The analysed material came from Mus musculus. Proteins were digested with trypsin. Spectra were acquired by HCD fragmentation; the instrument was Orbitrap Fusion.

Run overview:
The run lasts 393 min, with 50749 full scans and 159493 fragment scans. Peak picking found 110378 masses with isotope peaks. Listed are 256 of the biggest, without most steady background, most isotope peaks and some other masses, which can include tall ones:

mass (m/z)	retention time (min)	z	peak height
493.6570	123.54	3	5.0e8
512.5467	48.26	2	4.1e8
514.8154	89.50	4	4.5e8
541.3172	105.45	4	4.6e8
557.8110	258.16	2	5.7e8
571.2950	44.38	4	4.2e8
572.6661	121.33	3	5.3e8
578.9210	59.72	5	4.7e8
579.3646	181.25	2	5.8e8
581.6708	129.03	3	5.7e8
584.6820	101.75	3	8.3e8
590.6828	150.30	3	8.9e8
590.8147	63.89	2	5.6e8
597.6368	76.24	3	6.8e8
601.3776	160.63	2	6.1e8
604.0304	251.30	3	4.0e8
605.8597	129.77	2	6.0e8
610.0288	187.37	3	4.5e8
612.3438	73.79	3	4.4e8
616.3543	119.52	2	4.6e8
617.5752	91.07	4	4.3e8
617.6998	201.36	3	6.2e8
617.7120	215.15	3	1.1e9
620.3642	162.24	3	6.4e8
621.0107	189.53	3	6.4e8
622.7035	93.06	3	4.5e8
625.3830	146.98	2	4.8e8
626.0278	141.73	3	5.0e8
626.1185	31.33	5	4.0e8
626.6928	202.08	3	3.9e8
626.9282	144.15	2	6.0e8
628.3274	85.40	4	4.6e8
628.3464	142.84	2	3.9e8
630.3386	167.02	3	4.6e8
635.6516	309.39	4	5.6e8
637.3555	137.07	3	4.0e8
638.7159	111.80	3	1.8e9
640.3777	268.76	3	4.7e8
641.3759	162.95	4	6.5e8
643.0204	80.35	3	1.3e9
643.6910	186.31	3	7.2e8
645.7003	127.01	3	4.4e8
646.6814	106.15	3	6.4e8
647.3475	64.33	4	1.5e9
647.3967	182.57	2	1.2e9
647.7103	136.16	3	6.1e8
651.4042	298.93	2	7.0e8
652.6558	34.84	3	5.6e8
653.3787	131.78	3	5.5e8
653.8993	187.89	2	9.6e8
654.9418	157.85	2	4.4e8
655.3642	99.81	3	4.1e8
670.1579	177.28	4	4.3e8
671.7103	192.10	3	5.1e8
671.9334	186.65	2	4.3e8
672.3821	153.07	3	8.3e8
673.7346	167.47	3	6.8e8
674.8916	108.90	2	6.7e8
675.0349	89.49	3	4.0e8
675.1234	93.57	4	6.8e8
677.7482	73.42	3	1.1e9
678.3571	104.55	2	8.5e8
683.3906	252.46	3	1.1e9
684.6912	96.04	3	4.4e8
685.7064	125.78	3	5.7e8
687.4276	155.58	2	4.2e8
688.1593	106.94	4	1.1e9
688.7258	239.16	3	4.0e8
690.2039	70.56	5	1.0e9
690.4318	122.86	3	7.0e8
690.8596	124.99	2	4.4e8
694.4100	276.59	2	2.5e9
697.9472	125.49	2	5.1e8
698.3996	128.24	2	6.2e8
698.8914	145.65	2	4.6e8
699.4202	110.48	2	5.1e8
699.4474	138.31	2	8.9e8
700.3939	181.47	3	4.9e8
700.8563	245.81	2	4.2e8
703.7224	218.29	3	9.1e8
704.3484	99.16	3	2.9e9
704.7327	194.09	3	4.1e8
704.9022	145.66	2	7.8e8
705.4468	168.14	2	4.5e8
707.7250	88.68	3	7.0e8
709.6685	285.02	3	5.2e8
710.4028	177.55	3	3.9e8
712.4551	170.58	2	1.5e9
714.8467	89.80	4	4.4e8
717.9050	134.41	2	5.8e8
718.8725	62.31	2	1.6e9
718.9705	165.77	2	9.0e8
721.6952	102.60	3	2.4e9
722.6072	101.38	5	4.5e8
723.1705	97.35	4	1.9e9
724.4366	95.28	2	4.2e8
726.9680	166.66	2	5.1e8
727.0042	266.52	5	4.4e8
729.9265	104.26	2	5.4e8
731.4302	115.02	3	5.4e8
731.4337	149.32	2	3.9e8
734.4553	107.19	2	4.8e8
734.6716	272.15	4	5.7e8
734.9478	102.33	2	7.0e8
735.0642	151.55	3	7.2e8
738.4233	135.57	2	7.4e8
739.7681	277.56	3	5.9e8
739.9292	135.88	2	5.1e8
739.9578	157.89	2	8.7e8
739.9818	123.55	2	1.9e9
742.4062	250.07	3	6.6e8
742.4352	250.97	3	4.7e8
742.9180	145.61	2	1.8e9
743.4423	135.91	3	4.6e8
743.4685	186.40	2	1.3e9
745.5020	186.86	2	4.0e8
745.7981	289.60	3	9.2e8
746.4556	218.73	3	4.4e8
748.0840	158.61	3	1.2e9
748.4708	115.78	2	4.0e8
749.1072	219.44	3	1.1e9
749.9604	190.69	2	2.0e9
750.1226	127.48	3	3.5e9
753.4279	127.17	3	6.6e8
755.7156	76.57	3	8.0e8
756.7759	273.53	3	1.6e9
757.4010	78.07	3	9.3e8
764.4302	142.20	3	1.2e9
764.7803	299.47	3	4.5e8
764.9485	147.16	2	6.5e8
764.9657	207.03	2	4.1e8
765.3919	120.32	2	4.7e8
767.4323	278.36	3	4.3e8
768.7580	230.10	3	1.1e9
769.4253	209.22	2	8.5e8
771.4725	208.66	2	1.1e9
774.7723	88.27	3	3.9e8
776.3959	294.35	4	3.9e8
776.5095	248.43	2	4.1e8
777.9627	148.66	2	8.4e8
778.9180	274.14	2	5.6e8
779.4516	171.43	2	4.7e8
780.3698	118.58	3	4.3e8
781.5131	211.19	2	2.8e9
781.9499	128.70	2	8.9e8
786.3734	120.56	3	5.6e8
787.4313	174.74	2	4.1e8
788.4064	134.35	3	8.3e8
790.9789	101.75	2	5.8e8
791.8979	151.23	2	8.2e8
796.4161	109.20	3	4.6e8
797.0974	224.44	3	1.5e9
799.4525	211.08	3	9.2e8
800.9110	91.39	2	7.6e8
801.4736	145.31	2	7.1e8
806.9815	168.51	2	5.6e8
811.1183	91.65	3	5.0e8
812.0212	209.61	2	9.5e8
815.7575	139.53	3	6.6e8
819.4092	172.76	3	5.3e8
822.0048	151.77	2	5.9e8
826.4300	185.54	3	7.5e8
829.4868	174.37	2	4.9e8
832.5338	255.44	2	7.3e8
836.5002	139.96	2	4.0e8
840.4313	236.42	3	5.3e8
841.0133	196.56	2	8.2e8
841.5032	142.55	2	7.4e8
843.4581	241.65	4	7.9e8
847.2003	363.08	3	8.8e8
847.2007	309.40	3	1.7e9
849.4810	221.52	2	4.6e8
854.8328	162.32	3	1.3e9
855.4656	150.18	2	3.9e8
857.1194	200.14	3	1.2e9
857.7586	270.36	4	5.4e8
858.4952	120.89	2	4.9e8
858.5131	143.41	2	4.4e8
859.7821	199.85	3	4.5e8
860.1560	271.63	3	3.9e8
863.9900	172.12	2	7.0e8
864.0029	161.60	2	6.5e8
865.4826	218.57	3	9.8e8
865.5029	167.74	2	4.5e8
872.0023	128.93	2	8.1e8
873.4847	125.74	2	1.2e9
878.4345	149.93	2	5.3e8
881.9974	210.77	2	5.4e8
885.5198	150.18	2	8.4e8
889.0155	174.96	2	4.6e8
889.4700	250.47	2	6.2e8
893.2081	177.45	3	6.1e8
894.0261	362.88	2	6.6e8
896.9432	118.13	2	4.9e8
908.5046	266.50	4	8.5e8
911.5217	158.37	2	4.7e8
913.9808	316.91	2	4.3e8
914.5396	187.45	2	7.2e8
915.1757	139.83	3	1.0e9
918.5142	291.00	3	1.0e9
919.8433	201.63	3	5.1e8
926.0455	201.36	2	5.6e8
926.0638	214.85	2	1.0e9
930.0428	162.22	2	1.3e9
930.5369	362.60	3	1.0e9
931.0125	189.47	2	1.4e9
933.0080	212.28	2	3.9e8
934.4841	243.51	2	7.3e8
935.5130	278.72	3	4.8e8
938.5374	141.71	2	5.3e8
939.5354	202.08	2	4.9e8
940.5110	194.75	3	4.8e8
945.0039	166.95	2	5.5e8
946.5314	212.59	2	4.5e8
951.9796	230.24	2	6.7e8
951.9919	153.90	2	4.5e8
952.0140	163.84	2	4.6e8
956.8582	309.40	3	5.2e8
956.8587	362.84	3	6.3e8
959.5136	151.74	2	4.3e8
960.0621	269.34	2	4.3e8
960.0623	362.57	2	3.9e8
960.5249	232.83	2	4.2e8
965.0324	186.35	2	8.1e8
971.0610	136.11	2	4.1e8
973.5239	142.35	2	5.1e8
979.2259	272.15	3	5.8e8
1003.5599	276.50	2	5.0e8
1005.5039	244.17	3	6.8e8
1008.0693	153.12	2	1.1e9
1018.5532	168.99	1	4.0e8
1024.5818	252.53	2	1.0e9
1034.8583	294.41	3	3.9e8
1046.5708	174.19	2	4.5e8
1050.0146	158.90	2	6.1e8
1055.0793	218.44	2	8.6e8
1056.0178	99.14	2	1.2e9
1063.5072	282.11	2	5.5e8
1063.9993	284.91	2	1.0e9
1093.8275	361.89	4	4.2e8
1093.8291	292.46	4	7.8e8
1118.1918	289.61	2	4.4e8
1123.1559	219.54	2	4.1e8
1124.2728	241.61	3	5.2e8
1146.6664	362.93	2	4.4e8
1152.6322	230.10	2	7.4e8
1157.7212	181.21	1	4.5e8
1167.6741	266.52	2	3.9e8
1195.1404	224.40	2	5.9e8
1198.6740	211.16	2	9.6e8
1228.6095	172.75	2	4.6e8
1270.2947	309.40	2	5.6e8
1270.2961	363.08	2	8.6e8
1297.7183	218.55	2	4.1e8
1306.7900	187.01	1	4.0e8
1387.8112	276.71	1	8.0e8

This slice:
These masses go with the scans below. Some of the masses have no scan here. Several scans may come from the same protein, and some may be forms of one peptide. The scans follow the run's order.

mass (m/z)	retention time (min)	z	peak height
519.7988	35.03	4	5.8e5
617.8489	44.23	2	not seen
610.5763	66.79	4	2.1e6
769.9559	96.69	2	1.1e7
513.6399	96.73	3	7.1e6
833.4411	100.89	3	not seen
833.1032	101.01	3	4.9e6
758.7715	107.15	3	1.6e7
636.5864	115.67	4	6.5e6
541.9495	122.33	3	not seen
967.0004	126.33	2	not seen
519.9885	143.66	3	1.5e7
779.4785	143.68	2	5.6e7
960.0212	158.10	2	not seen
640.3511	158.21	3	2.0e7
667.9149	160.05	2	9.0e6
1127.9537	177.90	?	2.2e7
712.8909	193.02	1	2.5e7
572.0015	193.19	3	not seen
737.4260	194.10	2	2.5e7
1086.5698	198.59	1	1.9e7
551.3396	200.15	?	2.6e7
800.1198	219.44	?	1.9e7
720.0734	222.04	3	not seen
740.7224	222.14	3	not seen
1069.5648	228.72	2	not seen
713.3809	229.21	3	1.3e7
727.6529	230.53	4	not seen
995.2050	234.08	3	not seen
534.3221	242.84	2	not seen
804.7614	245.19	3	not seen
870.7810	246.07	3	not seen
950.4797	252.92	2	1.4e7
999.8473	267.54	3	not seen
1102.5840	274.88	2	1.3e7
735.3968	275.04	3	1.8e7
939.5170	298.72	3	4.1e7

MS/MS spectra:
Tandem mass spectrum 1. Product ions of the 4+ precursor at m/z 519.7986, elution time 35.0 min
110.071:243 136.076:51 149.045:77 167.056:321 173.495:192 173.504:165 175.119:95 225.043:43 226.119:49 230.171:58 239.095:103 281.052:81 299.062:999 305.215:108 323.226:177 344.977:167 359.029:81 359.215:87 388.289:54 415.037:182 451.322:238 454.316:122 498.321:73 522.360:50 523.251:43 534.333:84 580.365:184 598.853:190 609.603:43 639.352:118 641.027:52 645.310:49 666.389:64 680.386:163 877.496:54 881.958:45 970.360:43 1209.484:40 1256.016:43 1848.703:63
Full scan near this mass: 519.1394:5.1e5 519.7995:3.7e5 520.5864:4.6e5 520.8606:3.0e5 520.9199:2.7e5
Proposed peptides: {"(tmtpro)-K(tmtpro)GIC(cam)EYHEK(tmtpro)": "99%"}
Protein: Protein SGT1 homolog (Sugt1, Q9CX34)
Identified fragments:
110.071: imm H
451.322: y1
598.853: b5++
580.365: y2
680.386: b6++
454.316: b3++
305.215: tag ion
359.215: y3++
534.333: b4++
136.076: imm Y

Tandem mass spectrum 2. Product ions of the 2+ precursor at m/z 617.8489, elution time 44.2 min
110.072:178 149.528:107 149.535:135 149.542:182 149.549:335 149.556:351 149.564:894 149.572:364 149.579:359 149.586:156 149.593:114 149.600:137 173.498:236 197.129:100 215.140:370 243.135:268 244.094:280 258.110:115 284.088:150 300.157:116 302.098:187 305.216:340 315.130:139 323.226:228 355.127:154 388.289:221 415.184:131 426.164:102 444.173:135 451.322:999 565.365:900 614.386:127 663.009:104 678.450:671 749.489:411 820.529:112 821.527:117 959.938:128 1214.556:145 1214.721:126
Proposed peptides: {"LEGDAALNK(tmtpro)": "99%"}
Protein: Protein SGT1 homolog (Sugt1, Q9CX34)
Identified fragments:
451.322: y1
565.365: y2
678.450: y3
749.489: y4
215.140: a2
305.216: tag ion
244.094: int GDA
243.135: b2
302.098: int EGD
284.088: int EGD-H2O
315.130: int GDAA
415.184: b4
821.527: y5 M+1
300.157: b3
258.110: int DAA
820.529: y5

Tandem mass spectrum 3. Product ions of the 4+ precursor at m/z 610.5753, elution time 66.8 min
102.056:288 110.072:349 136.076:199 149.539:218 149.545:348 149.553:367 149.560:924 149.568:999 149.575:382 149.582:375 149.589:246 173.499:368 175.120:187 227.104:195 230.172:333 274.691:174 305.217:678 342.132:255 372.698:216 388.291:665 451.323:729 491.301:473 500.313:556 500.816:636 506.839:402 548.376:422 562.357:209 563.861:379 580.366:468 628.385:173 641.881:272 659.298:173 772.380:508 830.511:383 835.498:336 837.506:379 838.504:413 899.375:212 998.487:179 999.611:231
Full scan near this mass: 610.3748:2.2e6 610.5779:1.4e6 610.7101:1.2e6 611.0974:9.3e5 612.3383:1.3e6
Proposed peptides: {"LTWHAYPEDAENK(tmtpro)EK(tmtpro)": "99%"}
Protein: Chromobox protein homolog 5 (Cbx5, Q61686)
Identified fragments:
451.323: y1
305.217: tag ion
772.380: b6
580.366: y2
506.839: y3++
563.861: y4++
110.072: imm H
102.056: imm E
342.132: int PED
562.357: y2-H2O
136.076: imm Y
998.487: b8
628.385: y5++

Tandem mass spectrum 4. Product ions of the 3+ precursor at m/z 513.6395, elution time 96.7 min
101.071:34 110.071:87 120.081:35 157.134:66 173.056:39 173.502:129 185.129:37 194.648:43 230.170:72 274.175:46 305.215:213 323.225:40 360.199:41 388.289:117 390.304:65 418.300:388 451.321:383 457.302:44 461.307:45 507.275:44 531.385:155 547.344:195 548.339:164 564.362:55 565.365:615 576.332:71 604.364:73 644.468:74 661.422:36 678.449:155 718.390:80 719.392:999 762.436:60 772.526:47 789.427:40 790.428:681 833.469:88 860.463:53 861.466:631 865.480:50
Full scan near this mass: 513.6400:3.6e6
Relative to scan 2, this peptide measures about 304.21 Da heavier. Shared peaks include that scan's y1, y2 and y3. Moved by the same mass: scan 2's b2 to 547.344, b3 to 604.364, b4 to 719.392.
Proposed peptides: {"(tmtpro)-LEGDAALNK(tmtpro)": "99%"}
Protein: Protein SGT1 homolog (Sugt1, Q9CX34)
Identified fragments:
719.392: b4
790.428: b5
861.466: b6
565.365: y2
418.300: b1
451.321: y1
305.215: tag ion
547.344: b2
548.339: y2-NH3
678.449: y3
833.469: a6
604.364: b3
157.134: int AL-CO
390.304: a1
762.436: a5
173.056: int GD
185.129: int AL
661.422: y3-NH3

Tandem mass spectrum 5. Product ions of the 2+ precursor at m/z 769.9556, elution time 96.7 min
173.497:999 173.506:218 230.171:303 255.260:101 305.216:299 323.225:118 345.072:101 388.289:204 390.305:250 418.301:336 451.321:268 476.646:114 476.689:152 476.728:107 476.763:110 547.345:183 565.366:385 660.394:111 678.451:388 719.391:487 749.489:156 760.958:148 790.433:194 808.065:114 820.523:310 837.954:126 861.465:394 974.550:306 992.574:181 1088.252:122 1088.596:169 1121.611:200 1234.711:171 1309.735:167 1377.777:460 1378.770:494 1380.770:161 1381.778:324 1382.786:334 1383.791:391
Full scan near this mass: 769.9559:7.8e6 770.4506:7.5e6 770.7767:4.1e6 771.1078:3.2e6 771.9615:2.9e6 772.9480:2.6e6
Same neutral mass as scan 4, at another charge and at about the same time. Shared peaks include that scan's b1, b2, b4, b5, b6, y1, y2 and y3.
Proposed peptides: {"(tmtpro)-LEGDAALNK(tmtpro)": "99%"}
Protein: Protein SGT1 homolog (Sugt1, Q9CX34)
Identified fragments:
719.391: b4
861.465: b6
678.451: y3
565.366: y2
418.301: b1
820.523: y5
974.550: b7
305.216: tag ion
451.321: y1
390.305: a1
1121.611: y8
790.433: b5
547.345: b2
992.574: y7
1088.596: b8
749.489: y4
760.958: p-H2O++

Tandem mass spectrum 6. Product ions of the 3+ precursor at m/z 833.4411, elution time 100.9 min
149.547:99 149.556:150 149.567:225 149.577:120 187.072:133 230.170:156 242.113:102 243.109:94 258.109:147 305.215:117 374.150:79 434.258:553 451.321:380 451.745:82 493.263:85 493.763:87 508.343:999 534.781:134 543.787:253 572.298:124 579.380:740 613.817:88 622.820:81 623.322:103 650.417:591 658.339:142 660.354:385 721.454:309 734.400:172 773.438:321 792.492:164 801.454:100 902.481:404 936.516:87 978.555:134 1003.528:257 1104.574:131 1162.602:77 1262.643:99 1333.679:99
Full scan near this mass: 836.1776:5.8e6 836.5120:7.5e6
Proposed peptides: {"(tmtpro)-EPELETTGTAGEGEAAAAGK(tmtpro) isolated at M+1": "99%"}
Protein: ATP-dependent RNA helicase DDX51 (Ddx51, Q6P9R1)
Identified fragments:
508.343: y2
579.380: y3
650.417: y4
434.258: b1
902.481: b5
660.354: b3
451.321: y1
773.438: b4
721.454: y5
1003.528: b6
792.492: y6
258.109: int AGE
978.555: y8
187.072: int GE
1104.574: b7
305.215: tag ion
1333.679: b10
1262.643: b9

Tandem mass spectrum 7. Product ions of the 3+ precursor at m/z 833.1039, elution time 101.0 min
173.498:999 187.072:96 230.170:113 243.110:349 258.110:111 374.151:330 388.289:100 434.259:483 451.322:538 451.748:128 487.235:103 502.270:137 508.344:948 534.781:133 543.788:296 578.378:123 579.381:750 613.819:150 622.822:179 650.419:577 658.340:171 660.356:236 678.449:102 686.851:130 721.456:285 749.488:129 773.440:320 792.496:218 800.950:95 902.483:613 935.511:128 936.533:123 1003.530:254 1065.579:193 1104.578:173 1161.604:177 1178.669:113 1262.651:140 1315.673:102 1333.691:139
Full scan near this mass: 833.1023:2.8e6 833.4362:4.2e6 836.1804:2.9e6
Proposed peptides: {"(tmtpro)-EPELETTGTAGEGEAAAAGK(tmtpro)": "99%"}
Protein: ATP-dependent RNA helicase DDX51 (Ddx51, Q6P9R1)
Identified fragments:
508.344: y2
579.381: y3
902.483: b5
650.419: y4
451.322: y1
434.259: b1
773.440: b4
721.456: y5
1003.530: b6
660.356: b3
792.496: y6
1161.604: b8
1104.578: b7
1262.651: b9
1333.691: b10
258.110: int AGE
1315.673: b10-H2O
187.072: int GE

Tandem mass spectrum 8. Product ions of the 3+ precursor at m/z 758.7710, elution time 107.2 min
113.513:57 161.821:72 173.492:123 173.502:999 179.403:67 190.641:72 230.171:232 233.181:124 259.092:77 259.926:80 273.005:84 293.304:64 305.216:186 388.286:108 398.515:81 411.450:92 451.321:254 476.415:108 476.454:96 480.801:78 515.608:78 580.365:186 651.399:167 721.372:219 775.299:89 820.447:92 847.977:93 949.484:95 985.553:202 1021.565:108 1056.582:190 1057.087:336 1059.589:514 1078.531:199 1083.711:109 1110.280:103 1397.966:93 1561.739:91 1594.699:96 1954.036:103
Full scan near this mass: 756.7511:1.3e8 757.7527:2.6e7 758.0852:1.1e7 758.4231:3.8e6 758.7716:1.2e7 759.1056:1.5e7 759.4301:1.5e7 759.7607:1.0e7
Proposed peptides: {"(tmtpro)-SAEEVEEIK(tmtpro)AEK(tmtpro)": "99%"}
Protein: Peptidyl-prolyl cis-trans isomerase-like 4 (Ppil4, Q9CXG3)
Identified fragments:
451.321: y1
721.372: b4
1078.531: b7
580.365: y2
305.216: tag ion
651.399: y3
1083.711: y4
949.484: b6
847.977: b10++
820.447: b5

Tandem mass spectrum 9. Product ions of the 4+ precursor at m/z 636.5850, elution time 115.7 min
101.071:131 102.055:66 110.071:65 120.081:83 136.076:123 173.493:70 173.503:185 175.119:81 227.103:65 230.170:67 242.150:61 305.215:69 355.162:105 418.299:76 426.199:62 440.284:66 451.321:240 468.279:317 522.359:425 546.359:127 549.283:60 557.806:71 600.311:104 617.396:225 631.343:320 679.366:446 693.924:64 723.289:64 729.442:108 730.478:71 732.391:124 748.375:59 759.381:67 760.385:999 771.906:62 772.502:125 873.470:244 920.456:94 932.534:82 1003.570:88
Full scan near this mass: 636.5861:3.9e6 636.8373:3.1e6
Proposed peptides: {"(tmtpro)-YYEIQNAPEQAC(cam)HLAK(tmtpro)": "99%"}
Protein: 14-3-3 protein gamma (Ywhag, P61982)
Identified fragments:
760.385: b3
679.366: y9++
522.359: y2
631.343: b2
468.279: b1
873.470: b4
451.321: y1
101.071: imm Q
772.502: y4
732.391: a3
136.076: imm Y
355.162: int PEQ
1003.570: y6
932.534: y5
557.806: y7-NH3++
305.215: tag ion
440.284: a1
102.055: imm E
227.103: int PE
110.071: imm H
723.289: int PEQAC(cam)H
426.199: int APEQ
771.906: y11++
242.150: int IQ

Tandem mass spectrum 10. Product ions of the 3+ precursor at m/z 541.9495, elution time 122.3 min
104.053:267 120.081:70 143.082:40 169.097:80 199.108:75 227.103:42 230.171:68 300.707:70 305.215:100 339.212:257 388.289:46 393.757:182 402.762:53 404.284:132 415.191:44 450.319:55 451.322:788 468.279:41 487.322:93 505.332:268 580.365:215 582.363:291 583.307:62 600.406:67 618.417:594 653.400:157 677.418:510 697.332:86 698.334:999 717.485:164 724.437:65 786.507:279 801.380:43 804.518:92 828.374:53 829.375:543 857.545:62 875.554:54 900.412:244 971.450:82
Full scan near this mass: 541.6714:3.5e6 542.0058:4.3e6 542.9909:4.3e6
Proposed peptides: {"(tmtpro)-YDDMAAAMK(tmtpro)": "99%"}
Protein: 14-3-3 protein gamma (Ywhag, P61982) (or a close relative)
Identified fragments:
698.334: b3
451.322: y1
829.375: b4
582.363: y2
104.053: imm M
900.412: b5
653.400: y3
305.215: tag ion
971.450: b6
724.437: y4
583.307: b2
801.380: a4
468.279: b1
143.082: int AA
Probably co-isolated: (tmtpro)-VTLVSAAPEK(tmtpro), 3+, precursor 541.67. Ions: b2 505.332, y2 580.365, b3 618.417, y3 677.418, b4 717.485, b5 804.518, b6 875.554

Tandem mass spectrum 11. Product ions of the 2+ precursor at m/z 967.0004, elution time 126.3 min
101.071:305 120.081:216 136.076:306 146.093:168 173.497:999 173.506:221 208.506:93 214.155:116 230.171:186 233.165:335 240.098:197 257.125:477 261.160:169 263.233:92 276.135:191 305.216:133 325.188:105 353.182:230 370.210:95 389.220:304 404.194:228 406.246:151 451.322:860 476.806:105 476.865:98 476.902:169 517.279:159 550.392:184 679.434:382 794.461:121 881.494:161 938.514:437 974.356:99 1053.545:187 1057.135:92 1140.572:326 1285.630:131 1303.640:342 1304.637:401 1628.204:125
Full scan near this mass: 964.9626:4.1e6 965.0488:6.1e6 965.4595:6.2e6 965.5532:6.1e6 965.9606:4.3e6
Proposed peptides: {"LFQQIYSDGSDEVK(tmtpro)": "99%"}
Protein: Protein SGT1 homolog (Sugt1, Q9CX34)
Identified fragments:
451.322: y1
257.125: int QQ
938.514: y6
1304.637: y9 M+1
679.434: y3
1303.640: y9
233.165: a2
1140.572: y8
136.076: imm Y
101.071: imm Q
389.220: b3
404.194: int FQQ
120.081: imm F
276.135: int FQ
1053.545: y7
550.392: y2
261.160: b2
881.494: y5
517.279: b4
305.216: tag ion
1285.630: y9-H2O
794.461: y4
370.210: int QQI

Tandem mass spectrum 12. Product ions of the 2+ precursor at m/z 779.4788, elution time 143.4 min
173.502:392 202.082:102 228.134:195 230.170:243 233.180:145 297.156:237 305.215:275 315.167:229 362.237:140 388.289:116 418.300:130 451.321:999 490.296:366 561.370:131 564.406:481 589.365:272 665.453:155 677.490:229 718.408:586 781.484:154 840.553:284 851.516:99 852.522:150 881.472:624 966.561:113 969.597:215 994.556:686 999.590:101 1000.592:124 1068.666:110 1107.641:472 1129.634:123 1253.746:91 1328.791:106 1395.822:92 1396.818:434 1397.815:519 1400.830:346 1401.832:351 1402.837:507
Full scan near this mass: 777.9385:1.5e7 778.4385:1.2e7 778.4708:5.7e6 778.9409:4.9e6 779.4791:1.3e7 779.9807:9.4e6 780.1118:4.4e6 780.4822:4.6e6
Proposed peptides: {"(tmtpro)-GQVEYLLK(tmtpro)": "99%"}
Protein: Chromobox protein homolog 5 (Cbx5, Q61686)
Identified fragments:
451.321: y1
994.556: b6
881.472: b5
718.408: b4
564.406: y2
1107.641: b7
490.296: b2
840.553: y4
305.215: tag ion
589.365: b3
677.490: y3
969.597: y5
228.134: int QV
362.237: b1
561.370: a3
966.561: a6
1068.666: y6

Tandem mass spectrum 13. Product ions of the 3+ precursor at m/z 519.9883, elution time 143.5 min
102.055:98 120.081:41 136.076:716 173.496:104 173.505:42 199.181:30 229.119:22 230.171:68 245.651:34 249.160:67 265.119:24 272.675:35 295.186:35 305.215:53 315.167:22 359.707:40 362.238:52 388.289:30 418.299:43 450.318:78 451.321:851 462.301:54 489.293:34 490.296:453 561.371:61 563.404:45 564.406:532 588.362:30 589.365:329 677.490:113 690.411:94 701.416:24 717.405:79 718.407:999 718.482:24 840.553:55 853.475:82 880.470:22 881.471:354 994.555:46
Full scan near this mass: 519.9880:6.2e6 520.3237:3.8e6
Same neutral mass as scan 12, in a different charge state and at about the same time. Recurring here: that scan's b3, b4, b5, b6, y1, y2, y3 and y4.
Proposed peptides: {"(tmtpro)-GQVEYLLK(tmtpro)": "99%"}
Protein: Chromobox protein homolog 5 (Cbx5, Q61686)
Identified fragments:
718.407: b4
451.321: y1
136.076: imm Y
564.406: y2
490.296: b2
881.471: b5
589.365: b3
677.490: y3
102.055: imm E
690.411: a4
853.475: a5
561.371: a3
840.553: y4
462.301: a2
305.215: tag ion
362.238: b1
994.555: b6
229.119: int VE

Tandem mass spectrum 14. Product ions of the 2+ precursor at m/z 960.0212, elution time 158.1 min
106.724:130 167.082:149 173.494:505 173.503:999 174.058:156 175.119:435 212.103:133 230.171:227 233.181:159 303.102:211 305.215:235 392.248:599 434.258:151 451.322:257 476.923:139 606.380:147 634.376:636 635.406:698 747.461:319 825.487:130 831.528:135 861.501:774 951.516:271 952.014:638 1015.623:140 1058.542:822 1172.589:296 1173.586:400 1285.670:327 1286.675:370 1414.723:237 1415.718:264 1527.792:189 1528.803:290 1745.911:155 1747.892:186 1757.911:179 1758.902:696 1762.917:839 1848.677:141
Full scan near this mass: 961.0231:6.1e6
Proposed peptides: {"(tmtpro)-SLELNPNNC(cam)TALLR": "90%"}
Protein: Protein SGT1 homolog (Sugt1, Q9CX34)
Identified fragments:
1058.542: y9
861.501: b5
634.376: b3
392.248: b1
175.119: y1
1173.586: y10 M+1
1286.675: y11 M+1
1285.670: y11
747.461: b4
1172.589: y10
1528.803: y13 M+1
951.516: p-NH3++
1415.718: y12 M+1
1414.723: y12
305.215: tag ion
1527.792: y13
606.380: a3

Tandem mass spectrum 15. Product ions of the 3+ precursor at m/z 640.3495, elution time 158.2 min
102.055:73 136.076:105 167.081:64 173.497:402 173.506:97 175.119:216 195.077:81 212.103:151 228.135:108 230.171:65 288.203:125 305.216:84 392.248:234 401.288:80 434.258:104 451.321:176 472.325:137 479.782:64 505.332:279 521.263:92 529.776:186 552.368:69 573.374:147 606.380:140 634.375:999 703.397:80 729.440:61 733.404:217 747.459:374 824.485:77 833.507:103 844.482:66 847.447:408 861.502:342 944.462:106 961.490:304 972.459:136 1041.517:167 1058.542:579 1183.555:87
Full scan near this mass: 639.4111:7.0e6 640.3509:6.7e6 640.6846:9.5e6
The same neutral mass as scan 14, in a different charge state and at about the same time. The peaks in common include scan 14's b1, b3, b4, b5, y1 and y9.
Proposed peptides: {"(tmtpro)-SLELNPNNC(cam)TALLR": "99%"}
Protein: Protein SGT1 homolog (Sugt1, Q9CX34)
Identified fragments:
634.375: b3
1058.542: y9
847.447: y7
747.459: b4
861.502: b5
961.490: y8
505.332: b2
392.248: b1
733.404: y6
175.119: y1
529.776: y9++
1041.517: y9-NH3
212.103: int NP
573.374: y5
606.380: a3
472.325: y4
288.203: y2
228.135: int LN
944.462: y8-NH3
833.507: a5
521.263: y9-NH3++
305.216: tag ion
401.288: y3
102.055: imm E
844.482: b5-NH3

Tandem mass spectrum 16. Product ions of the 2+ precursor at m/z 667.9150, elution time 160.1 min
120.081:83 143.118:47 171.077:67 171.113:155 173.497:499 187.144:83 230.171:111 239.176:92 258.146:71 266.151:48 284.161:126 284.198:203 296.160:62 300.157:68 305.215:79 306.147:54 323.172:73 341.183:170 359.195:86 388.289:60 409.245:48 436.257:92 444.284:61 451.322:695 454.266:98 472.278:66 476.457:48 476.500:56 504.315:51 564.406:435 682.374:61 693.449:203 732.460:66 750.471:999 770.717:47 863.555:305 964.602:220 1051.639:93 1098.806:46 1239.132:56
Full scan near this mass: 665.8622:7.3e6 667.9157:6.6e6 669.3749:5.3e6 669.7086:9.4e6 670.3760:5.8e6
Proposed peptides: {"LGLSTLGELK(tmtpro)": "99%"}
Protein: Tumor protein D54 (Tpd52l2, Q9CYZ2)
Identified fragments:
750.471: y4
451.322: y1
564.406: y2
863.555: y5
964.602: y6
284.198: b3
693.449: y3
171.113: b2
454.266: b5-H2O
1051.639: y7
359.195: int GLST
305.215: tag ion
258.146: int GLS
300.157: int LGE
472.278: b5
732.460: y4-H2O
444.284: a5
143.118: a2

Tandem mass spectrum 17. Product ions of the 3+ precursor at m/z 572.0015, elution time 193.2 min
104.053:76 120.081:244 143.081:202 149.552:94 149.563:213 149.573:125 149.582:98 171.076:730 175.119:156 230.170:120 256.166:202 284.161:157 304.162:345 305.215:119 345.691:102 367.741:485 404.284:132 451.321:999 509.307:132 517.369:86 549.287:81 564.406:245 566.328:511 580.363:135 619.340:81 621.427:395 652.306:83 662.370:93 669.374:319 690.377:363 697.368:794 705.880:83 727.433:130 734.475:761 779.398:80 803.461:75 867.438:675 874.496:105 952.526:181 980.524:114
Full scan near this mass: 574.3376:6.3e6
Proposed peptides: {"(tmtpro)-GEQALALFEK(tmtpro)": "90%"}
Protein: Coiled-coil domain-containing protein 186 (Ccdc186, Q8C9S4)
Identified fragments:
451.321: y1
566.328: p-NH3+++
690.377: b4
120.081: imm F
256.166: int ALA
580.363: y2
727.433: y3
305.215: tag ion
874.496: b6
619.340: b3
803.461: b5

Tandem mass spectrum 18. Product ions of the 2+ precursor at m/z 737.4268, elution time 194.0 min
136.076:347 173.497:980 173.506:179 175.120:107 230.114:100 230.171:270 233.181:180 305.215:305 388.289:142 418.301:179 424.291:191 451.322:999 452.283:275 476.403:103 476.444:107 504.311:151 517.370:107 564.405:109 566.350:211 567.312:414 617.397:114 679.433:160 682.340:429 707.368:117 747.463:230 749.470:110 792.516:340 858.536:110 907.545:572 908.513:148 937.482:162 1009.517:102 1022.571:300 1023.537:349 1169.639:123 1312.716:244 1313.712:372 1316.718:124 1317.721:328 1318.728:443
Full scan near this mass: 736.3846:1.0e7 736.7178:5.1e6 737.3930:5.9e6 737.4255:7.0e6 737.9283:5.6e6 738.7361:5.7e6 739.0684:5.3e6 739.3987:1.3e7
Proposed peptides: {"(tmtpro)-FDDEVLK(tmtpro)": "98%"}
Protein: Leucine-rich repeat-containing protein 9 (Lrrc9, Q8CDN9)
Identified fragments:
451.322: y1
907.545: y5
682.340: b3
567.312: b2
1023.537: b6
792.516: y4
305.215: tag ion
1022.571: y6
452.283: b1
424.291: a1
564.405: y2

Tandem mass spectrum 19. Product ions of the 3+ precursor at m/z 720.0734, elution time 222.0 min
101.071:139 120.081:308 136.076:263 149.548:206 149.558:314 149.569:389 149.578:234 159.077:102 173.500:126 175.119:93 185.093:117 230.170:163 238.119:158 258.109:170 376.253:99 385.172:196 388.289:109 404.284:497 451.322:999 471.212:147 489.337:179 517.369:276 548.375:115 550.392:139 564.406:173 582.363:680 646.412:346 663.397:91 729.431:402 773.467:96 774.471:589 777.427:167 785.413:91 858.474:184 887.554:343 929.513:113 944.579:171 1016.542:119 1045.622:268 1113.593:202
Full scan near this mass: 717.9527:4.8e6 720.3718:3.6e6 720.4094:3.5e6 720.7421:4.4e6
Proposed peptides: {"(tmtpro)-VIEQLGTPSAEFMK(tmtpro)": "99%"}
Protein: Mitogen-activated protein kinase 9 (Mapk9, Q9WTU6)
Identified fragments:
451.322: y1
582.363: y2
774.471: b4
404.284: b1
729.431: y3
646.412: b3
887.554: b5
120.081: imm F
517.369: b2
1045.622: b7
1113.593: y7
385.172: int PSAE
858.474: y4
944.579: b6
258.109: int EQ
101.071: imm Q
1016.542: y6
185.093: int PS
929.513: y5
159.077: int GT

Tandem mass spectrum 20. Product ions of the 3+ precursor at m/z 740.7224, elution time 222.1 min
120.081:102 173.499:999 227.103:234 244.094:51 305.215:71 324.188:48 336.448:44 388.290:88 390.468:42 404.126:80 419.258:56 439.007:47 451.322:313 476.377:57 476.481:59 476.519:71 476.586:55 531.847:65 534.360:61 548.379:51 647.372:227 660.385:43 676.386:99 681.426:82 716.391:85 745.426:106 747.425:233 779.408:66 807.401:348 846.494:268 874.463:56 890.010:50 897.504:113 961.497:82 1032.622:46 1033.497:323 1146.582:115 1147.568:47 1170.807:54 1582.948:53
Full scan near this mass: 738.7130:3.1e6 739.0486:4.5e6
Proposed peptides: {"(tmtpro)-NLDC(cam)PELISEFM(ox)K(tmtpro)": "99%"}
Protein: Chromobox protein homolog 5 (Cbx5, Q61686)
Identified fragments:
807.401: b4
1033.497: b6
451.322: y1
647.372: b3
1146.582: b7
897.504: y5-CH4SO
745.426: y3
120.081: imm F
961.497: y5
681.426: y3-CH4SO
305.215: tag ion
779.408: a4
534.360: y2-CH4SO
419.258: b1
874.463: y4

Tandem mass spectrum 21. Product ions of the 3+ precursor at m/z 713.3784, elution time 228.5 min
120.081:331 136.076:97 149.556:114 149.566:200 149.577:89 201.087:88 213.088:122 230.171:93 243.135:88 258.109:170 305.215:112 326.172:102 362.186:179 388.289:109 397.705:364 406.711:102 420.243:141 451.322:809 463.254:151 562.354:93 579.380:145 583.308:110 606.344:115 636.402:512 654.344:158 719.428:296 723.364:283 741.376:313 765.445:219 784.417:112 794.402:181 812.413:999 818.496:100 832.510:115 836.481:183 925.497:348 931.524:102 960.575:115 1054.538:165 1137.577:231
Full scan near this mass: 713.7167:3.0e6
Proposed peptides: {"(tmtpro)-DYASALETFAEGQK(tmtpro)": "99%"}
Protein: Protein SGT1 homolog (Sugt1, Q9CX34)
Identified fragments:
812.413: b5
451.322: y1
636.402: y3
925.497: b6
120.081: imm F
741.376: b4
723.364: b4-H2O
1137.577: b8-H2O
765.445: y4
836.481: y5
794.402: b5-H2O
258.109: int AEG
1054.538: b7
654.344: b3
579.380: y2
420.243: b1
305.215: tag ion
784.417: a5
583.308: b2
136.076: imm Y
562.354: y2-NH3
201.087: int AE
243.135: int LE

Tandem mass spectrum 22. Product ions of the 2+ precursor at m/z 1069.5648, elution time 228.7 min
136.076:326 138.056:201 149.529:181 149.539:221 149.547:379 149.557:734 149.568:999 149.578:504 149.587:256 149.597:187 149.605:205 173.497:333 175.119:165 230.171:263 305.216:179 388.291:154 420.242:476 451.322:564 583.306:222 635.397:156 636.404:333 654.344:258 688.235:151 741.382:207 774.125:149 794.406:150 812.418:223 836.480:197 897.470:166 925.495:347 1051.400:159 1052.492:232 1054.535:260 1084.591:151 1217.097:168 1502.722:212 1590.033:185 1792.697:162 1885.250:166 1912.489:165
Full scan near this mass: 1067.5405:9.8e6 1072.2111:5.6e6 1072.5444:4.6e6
Same neutral mass as scan 21, at another charge and at about the same time. Recurring here: scan 21's b3, b4, b5, b6, b7, y1, y3 and y5.
Proposed peptides: {"(tmtpro)-DYASALETFAEGQK(tmtpro)": "99%"}
Protein: Protein SGT1 homolog (Sugt1, Q9CX34)
Identified fragments:
451.322: y1
420.242: b1
925.495: b6
636.404: y3
136.076: imm Y
1054.535: b7
654.344: b3
812.418: b5
583.306: b2
1502.722: b11
741.382: b4
836.480: y5
305.216: tag ion
1084.591: y7
794.406: b5-H2O

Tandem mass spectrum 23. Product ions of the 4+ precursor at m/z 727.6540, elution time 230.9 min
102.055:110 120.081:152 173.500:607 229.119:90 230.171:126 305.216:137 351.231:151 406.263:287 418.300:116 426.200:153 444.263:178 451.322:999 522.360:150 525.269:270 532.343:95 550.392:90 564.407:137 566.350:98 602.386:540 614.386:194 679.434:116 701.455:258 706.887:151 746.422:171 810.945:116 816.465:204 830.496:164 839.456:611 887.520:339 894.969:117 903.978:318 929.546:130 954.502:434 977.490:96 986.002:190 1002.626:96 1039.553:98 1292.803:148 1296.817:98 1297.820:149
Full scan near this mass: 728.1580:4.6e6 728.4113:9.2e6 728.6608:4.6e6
Proposed peptides: {"(tmtpro)-TPVVEGLTEGEEEELRAELAK(tmtpro)": "99%"}
Protein: Tumor protein D54 (Tpd52l2, Q9CYZ2)
Identified fragments:
451.322: y1
839.456: y12++
602.386: b3
954.502: y14++
887.520: b6
903.978: y13++
406.263: b1
701.455: b4
746.422: y10++
830.496: b5
522.360: y2
305.216: tag ion
894.969: y13-H2O++
810.945: y11++
102.055: imm E
1039.553: y16++
229.119: int VE

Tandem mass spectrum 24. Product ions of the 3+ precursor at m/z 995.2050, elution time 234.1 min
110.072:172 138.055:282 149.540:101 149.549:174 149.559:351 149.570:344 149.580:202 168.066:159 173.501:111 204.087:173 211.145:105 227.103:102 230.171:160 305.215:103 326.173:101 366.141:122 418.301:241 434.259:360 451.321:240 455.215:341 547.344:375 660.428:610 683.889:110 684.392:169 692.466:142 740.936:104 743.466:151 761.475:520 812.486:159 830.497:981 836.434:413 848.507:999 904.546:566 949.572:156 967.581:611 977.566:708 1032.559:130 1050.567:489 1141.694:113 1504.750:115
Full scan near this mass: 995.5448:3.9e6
Proposed peptides: {"(tmtpro)-SVTEDLTPIEDIPEVHPDLQK(tmtpro)": "90%"}
Protein: ATP-dependent RNA helicase DDX51 (Ddx51, Q6P9R1)
Identified fragments:
904.546: y5
1050.567: b7
836.434: b5
455.215: int PIED
451.321: y1
110.072: imm H
684.392: y9++ M+1
692.466: y3
1032.559: b7-H2O
683.889: y9++
305.215: tag ion
326.173: int DIP

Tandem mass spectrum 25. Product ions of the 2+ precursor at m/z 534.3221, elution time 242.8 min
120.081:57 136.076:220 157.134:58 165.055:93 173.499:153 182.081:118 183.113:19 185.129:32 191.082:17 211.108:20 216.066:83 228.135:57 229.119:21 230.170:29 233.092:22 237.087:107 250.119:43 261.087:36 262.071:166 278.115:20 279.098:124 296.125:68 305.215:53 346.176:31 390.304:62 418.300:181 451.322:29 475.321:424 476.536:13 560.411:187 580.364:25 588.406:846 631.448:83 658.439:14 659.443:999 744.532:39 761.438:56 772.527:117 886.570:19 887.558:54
Proposed peptides: {"(tmtpro)-LGLALNY": "99%"}
Protein: 14-3-3 protein gamma (Ywhag, P61982)
Identified fragments:
659.443: b4
588.406: b3
475.321: b2
136.076: imm Y
560.411: a3
418.300: b1
279.098: y2-NH3
182.081: y1
772.527: b5
631.448: a4
296.125: y2
390.304: a1
157.134: int LA-CO
228.135: int LN
305.215: tag ion
744.532: a5
185.129: int LA
278.115: y2-H2O
886.570: b6

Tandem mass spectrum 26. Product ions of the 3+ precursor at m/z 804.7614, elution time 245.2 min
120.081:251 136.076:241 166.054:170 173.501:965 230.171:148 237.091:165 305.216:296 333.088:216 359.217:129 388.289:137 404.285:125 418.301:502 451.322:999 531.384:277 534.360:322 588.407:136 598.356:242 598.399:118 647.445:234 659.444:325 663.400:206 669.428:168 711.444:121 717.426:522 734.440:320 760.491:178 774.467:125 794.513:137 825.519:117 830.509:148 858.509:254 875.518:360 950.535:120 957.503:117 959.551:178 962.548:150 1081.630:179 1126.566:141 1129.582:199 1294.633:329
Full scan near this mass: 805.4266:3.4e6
Proposed peptides: {"(tmtpro)-IIGATDSC(cam)GDLM(ox)FLM(ox)K(tmtpro)": "90%"}
Protein: Chromobox protein homolog 5 (Cbx5, Q61686)
Identified fragments:
451.322: y1
418.301: b1
875.518: b6
1294.633: b10
659.444: b4
534.360: y2-CH4SO
305.216: tag ion
531.384: b2
858.509: y4
120.081: imm F
598.356: y2
647.445: y3-CH4SO
333.088: int C(cam)GD
760.491: b5
962.548: b7
794.513: y4-CH4SO
588.407: b3
711.444: y3

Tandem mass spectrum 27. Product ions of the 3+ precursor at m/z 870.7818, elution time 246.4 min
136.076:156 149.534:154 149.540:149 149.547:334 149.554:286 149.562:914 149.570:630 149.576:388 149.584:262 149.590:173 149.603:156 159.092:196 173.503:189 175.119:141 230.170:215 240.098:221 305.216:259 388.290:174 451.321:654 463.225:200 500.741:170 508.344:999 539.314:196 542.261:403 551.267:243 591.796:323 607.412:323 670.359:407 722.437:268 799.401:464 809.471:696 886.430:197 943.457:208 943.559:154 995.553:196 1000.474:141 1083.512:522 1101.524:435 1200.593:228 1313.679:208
Proposed peptides: {"(tmtpro)-SFMESGGTVLSTNWSDVGK(tmtpro)": "99%"}
Protein: Protein SGT1 homolog (Sugt1, Q9CX34)
Identified fragments:
508.344: y2
809.471: y5
451.321: y1
1083.512: b8-H2O
799.401: b4
1101.524: b8
670.359: b3
607.412: y3
722.437: y4
305.216: tag ion
1200.593: b9
1313.679: b10
943.457: b6
886.430: b5
995.553: y6
539.314: b2
159.092: imm W
1000.474: b7

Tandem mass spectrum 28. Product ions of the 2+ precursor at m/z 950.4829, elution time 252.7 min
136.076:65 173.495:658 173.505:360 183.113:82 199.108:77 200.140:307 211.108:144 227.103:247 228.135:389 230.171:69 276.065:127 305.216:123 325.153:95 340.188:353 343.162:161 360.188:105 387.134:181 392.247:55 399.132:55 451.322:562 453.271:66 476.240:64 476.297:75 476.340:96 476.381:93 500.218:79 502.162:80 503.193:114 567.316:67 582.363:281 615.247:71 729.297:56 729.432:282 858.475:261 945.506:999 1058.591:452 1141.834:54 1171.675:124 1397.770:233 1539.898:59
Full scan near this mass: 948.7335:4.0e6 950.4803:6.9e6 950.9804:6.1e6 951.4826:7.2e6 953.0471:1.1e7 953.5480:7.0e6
Proposed peptides: {"NLDC(cam)PELISEFMK(tmtpro)": "99%"}
Protein: Chromobox protein homolog 5 (Cbx5, Q61686)
Identified fragments:
945.506: y5
451.322: y1
1058.591: y6
228.135: b2
340.188: int PEL
200.140: a2
729.432: y3
582.363: y2
858.475: y4
227.103: int PE
1397.770: y9
387.134: int C(cam)PE
343.162: b3
211.108: b2-NH3
276.065: int DC(cam)
1171.675: y7
305.216: tag ion
503.193: b4
325.153: b3-H2O
502.162: int DC(cam)PE
500.218: int C(cam)PEL
199.108: int PE-CO
453.271: int PELI

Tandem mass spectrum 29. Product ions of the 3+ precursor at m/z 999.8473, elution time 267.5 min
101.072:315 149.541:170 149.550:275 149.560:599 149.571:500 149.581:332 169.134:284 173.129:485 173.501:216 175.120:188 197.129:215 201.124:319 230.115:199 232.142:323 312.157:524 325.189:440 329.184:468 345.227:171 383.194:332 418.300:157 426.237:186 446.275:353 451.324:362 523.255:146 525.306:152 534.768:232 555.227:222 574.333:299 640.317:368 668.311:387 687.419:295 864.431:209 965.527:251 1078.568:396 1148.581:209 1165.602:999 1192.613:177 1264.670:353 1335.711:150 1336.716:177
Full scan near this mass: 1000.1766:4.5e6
Proposed peptides: no reliable match

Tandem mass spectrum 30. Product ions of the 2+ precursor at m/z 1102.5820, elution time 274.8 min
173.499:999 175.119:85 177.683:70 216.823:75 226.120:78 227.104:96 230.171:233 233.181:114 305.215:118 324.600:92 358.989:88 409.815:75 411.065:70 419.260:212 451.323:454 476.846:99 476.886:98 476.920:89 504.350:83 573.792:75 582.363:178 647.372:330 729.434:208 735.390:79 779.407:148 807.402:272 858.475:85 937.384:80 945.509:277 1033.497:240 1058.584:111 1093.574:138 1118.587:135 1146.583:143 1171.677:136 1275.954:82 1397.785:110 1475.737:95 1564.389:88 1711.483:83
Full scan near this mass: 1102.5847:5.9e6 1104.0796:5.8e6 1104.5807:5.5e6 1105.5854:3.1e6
Against scan 28, this peptide measures about 304.20 Da heavier. Recurring here: that scan's y1, y2, y3, y4, y5, y6, y7 and y9. Moved by the same mass: that scan's b3 to 647.372, b4 to 807.402.
Proposed peptides: {"(tmtpro)-NLDC(cam)PELISEFMK(tmtpro)": "99%"}
Protein: Chromobox protein homolog 5 (Cbx5, Q61686)
Identified fragments:
451.323: y1
647.372: b3
945.509: y5
807.402: b4
1033.497: b6
419.260: b1
729.434: y3
582.363: y2
779.407: y10++
1146.583: b7
1093.574: p-H2O++
1171.677: y7
1118.587: a7
305.215: tag ion
1058.584: y6
1397.785: y9
227.104: int PE
1475.737: b10
858.475: y4
504.350: a2

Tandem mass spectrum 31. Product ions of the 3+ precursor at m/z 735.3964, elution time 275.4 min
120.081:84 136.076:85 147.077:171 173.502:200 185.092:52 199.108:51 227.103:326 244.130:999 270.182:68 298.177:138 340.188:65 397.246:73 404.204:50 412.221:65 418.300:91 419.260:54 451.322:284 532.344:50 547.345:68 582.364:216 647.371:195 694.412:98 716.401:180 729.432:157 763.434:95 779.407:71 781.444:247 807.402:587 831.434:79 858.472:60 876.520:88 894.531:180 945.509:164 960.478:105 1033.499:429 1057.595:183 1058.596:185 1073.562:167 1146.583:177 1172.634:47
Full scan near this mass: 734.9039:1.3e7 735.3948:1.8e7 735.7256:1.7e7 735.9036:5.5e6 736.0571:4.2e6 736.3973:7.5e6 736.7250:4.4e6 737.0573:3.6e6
Same neutral mass as scan 30, at another charge. Recurring here: that scan's b7, y1, y2, y3, y4, y5, y6 and y10++.
Proposed peptides: {"(tmtpro)-NLDC(cam)PELISEFMK(tmtpro)": "90%"}
Protein: Chromobox protein homolog 5 (Cbx5, Q61686)
Identified fragments:
807.402: b4
1033.499: b6
227.103: int PE
451.322: y1
582.364: y2
647.371: b3
1058.596: y6
1146.583: b7
945.509: y5
729.432: y3
120.081: imm F
779.407: y10++
340.188: int PEL
858.472: y4
419.260: b1
199.108: int PE-CO
532.344: b2

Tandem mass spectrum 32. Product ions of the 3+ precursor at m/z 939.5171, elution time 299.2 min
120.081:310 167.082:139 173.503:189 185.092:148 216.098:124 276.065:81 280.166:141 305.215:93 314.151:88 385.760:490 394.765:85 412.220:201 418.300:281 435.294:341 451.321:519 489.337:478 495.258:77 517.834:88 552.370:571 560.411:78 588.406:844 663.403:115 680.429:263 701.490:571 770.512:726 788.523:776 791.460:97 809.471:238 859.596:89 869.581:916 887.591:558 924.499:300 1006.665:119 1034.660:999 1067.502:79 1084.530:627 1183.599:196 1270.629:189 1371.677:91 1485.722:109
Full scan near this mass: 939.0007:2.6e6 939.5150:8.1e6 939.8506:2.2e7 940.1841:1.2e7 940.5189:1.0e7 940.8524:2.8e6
Proposed peptides: {"(tmtpro)-LGQQSPK(tmtpro)DTAEVDENSGK(tmtpro) isolated at M+1": "40%", "(tmtpro)-PELENM(ox)ELTYELLQLQTK(tmtpro)": "10%"}
The evidence is split between these peptides.
Protein: ATP-dependent RNA helicase DDX51 (Ddx51, Q6P9R1), if the peptide is right
Identified fragments, taking the likeliest candidate:
451.321: y1
418.300: b1
809.471: b10-NH3++
305.215: tag ion

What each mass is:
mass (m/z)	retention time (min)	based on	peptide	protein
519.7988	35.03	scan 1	(tmtpro)-K(tmtpro)GIC(cam)EYHEK(tmtpro)	Sugt1
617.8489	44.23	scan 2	LEGDAALNK(tmtpro)	Sugt1
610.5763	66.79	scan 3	LTWHAYPEDAENK(tmtpro)EK(tmtpro)	Cbx5
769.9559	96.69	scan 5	(tmtpro)-LEGDAALNK(tmtpro)	Sugt1
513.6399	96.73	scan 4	(tmtpro)-LEGDAALNK(tmtpro)	Sugt1
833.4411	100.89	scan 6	(tmtpro)-EPELETTGTAGEGEAAAAGK(tmtpro) isolated at M+1	Ddx51
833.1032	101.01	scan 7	(tmtpro)-EPELETTGTAGEGEAAAAGK(tmtpro)	Ddx51
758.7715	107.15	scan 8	(tmtpro)-SAEEVEEIK(tmtpro)AEK(tmtpro)	Ppil4
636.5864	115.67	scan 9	(tmtpro)-YYEIQNAPEQAC(cam)HLAK(tmtpro)	Ywhag
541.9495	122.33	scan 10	(tmtpro)-YDDMAAAMK(tmtpro)	Ywhag (or a close relative)
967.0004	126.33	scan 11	LFQQIYSDGSDEVK(tmtpro)	Sugt1
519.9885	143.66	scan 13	(tmtpro)-GQVEYLLK(tmtpro)	Cbx5
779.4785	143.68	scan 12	(tmtpro)-GQVEYLLK(tmtpro)	Cbx5
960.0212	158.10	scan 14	(tmtpro)-SLELNPNNC(cam)TALLR	Sugt1
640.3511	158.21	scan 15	(tmtpro)-SLELNPNNC(cam)TALLR	Sugt1
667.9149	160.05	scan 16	LGLSTLGELK(tmtpro)	Tpd52l2
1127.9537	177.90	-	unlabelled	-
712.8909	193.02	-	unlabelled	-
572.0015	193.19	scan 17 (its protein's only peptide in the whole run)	(tmtpro)-GEQALALFEK(tmtpro)	Ccdc186 (rests on one peptide)
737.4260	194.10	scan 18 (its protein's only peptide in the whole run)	(tmtpro)-FDDEVLK(tmtpro)	Lrrc9 (rests on one peptide)
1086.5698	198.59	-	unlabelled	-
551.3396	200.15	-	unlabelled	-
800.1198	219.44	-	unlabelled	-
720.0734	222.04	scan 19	(tmtpro)-VIEQLGTPSAEFMK(tmtpro)	Mapk9
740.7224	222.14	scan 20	(tmtpro)-NLDC(cam)PELISEFM(ox)K(tmtpro)	Cbx5
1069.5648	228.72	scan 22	(tmtpro)-DYASALETFAEGQK(tmtpro)	Sugt1
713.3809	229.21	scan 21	(tmtpro)-DYASALETFAEGQK(tmtpro)	Sugt1
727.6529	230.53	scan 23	(tmtpro)-TPVVEGLTEGEEEELRAELAK(tmtpro)	Tpd52l2
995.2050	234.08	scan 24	(tmtpro)-SVTEDLTPIEDIPEVHPDLQK(tmtpro)	Ddx51
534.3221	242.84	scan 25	(tmtpro)-LGLALNY	Ywhag
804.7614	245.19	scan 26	(tmtpro)-IIGATDSC(cam)GDLM(ox)FLM(ox)K(tmtpro)	Cbx5
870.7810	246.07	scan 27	(tmtpro)-SFMESGGTVLSTNWSDVGK(tmtpro)	Sugt1
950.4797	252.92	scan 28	NLDC(cam)PELISEFMK(tmtpro)	Cbx5
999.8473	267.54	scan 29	unlabelled	-
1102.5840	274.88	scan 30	(tmtpro)-NLDC(cam)PELISEFMK(tmtpro)	Cbx5
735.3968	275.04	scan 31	(tmtpro)-NLDC(cam)PELISEFMK(tmtpro)	Cbx5
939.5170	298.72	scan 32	(tmtpro)-LGQQSPK(tmtpro)DTAEVDENSGK(tmtpro) isolated at M+1 (only a guess)	Ddx51, if the peptide is right

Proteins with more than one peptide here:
- Scans 1, 2, 4, 5, 11, 14, 15, 21, 22 and 27: 6 peptides of Protein SGT1 homolog (Sugt1, Q9CX34). These scans cover residues 71-107, 274-296 and 302-320 of its 336 residues.
- Scans 3, 12, 13, 20, 26, 28, 30 and 31: 4 peptides of Chromobox protein homolog 5 (Cbx5, Q61686). These scans cover residues 33-40, 56-68, 126-141 and 172-186 of its 191 residues.
- Scans 6, 7 and 24: 2 peptides of ATP-dependent RNA helicase DDX51 (Ddx51, Q6P9R1). These scans cover residues 46-65 and 163-183 of its 639 residues. Scan 32 may belong here too.
- Scans 9, 10 and 25: 3 peptides of 14-3-3 protein gamma (Ywhag, P61982). These scans cover residues 20-28, 173-179 and 183-198 of its 247 residues. 1 of the peptides could also come from a close relative.
- Scans 16 and 23: 2 peptides of Tumor protein D54 (Tpd52l2, Q9CYZ2). These scans cover residues 35-55 and 81-90 of its 220 residues.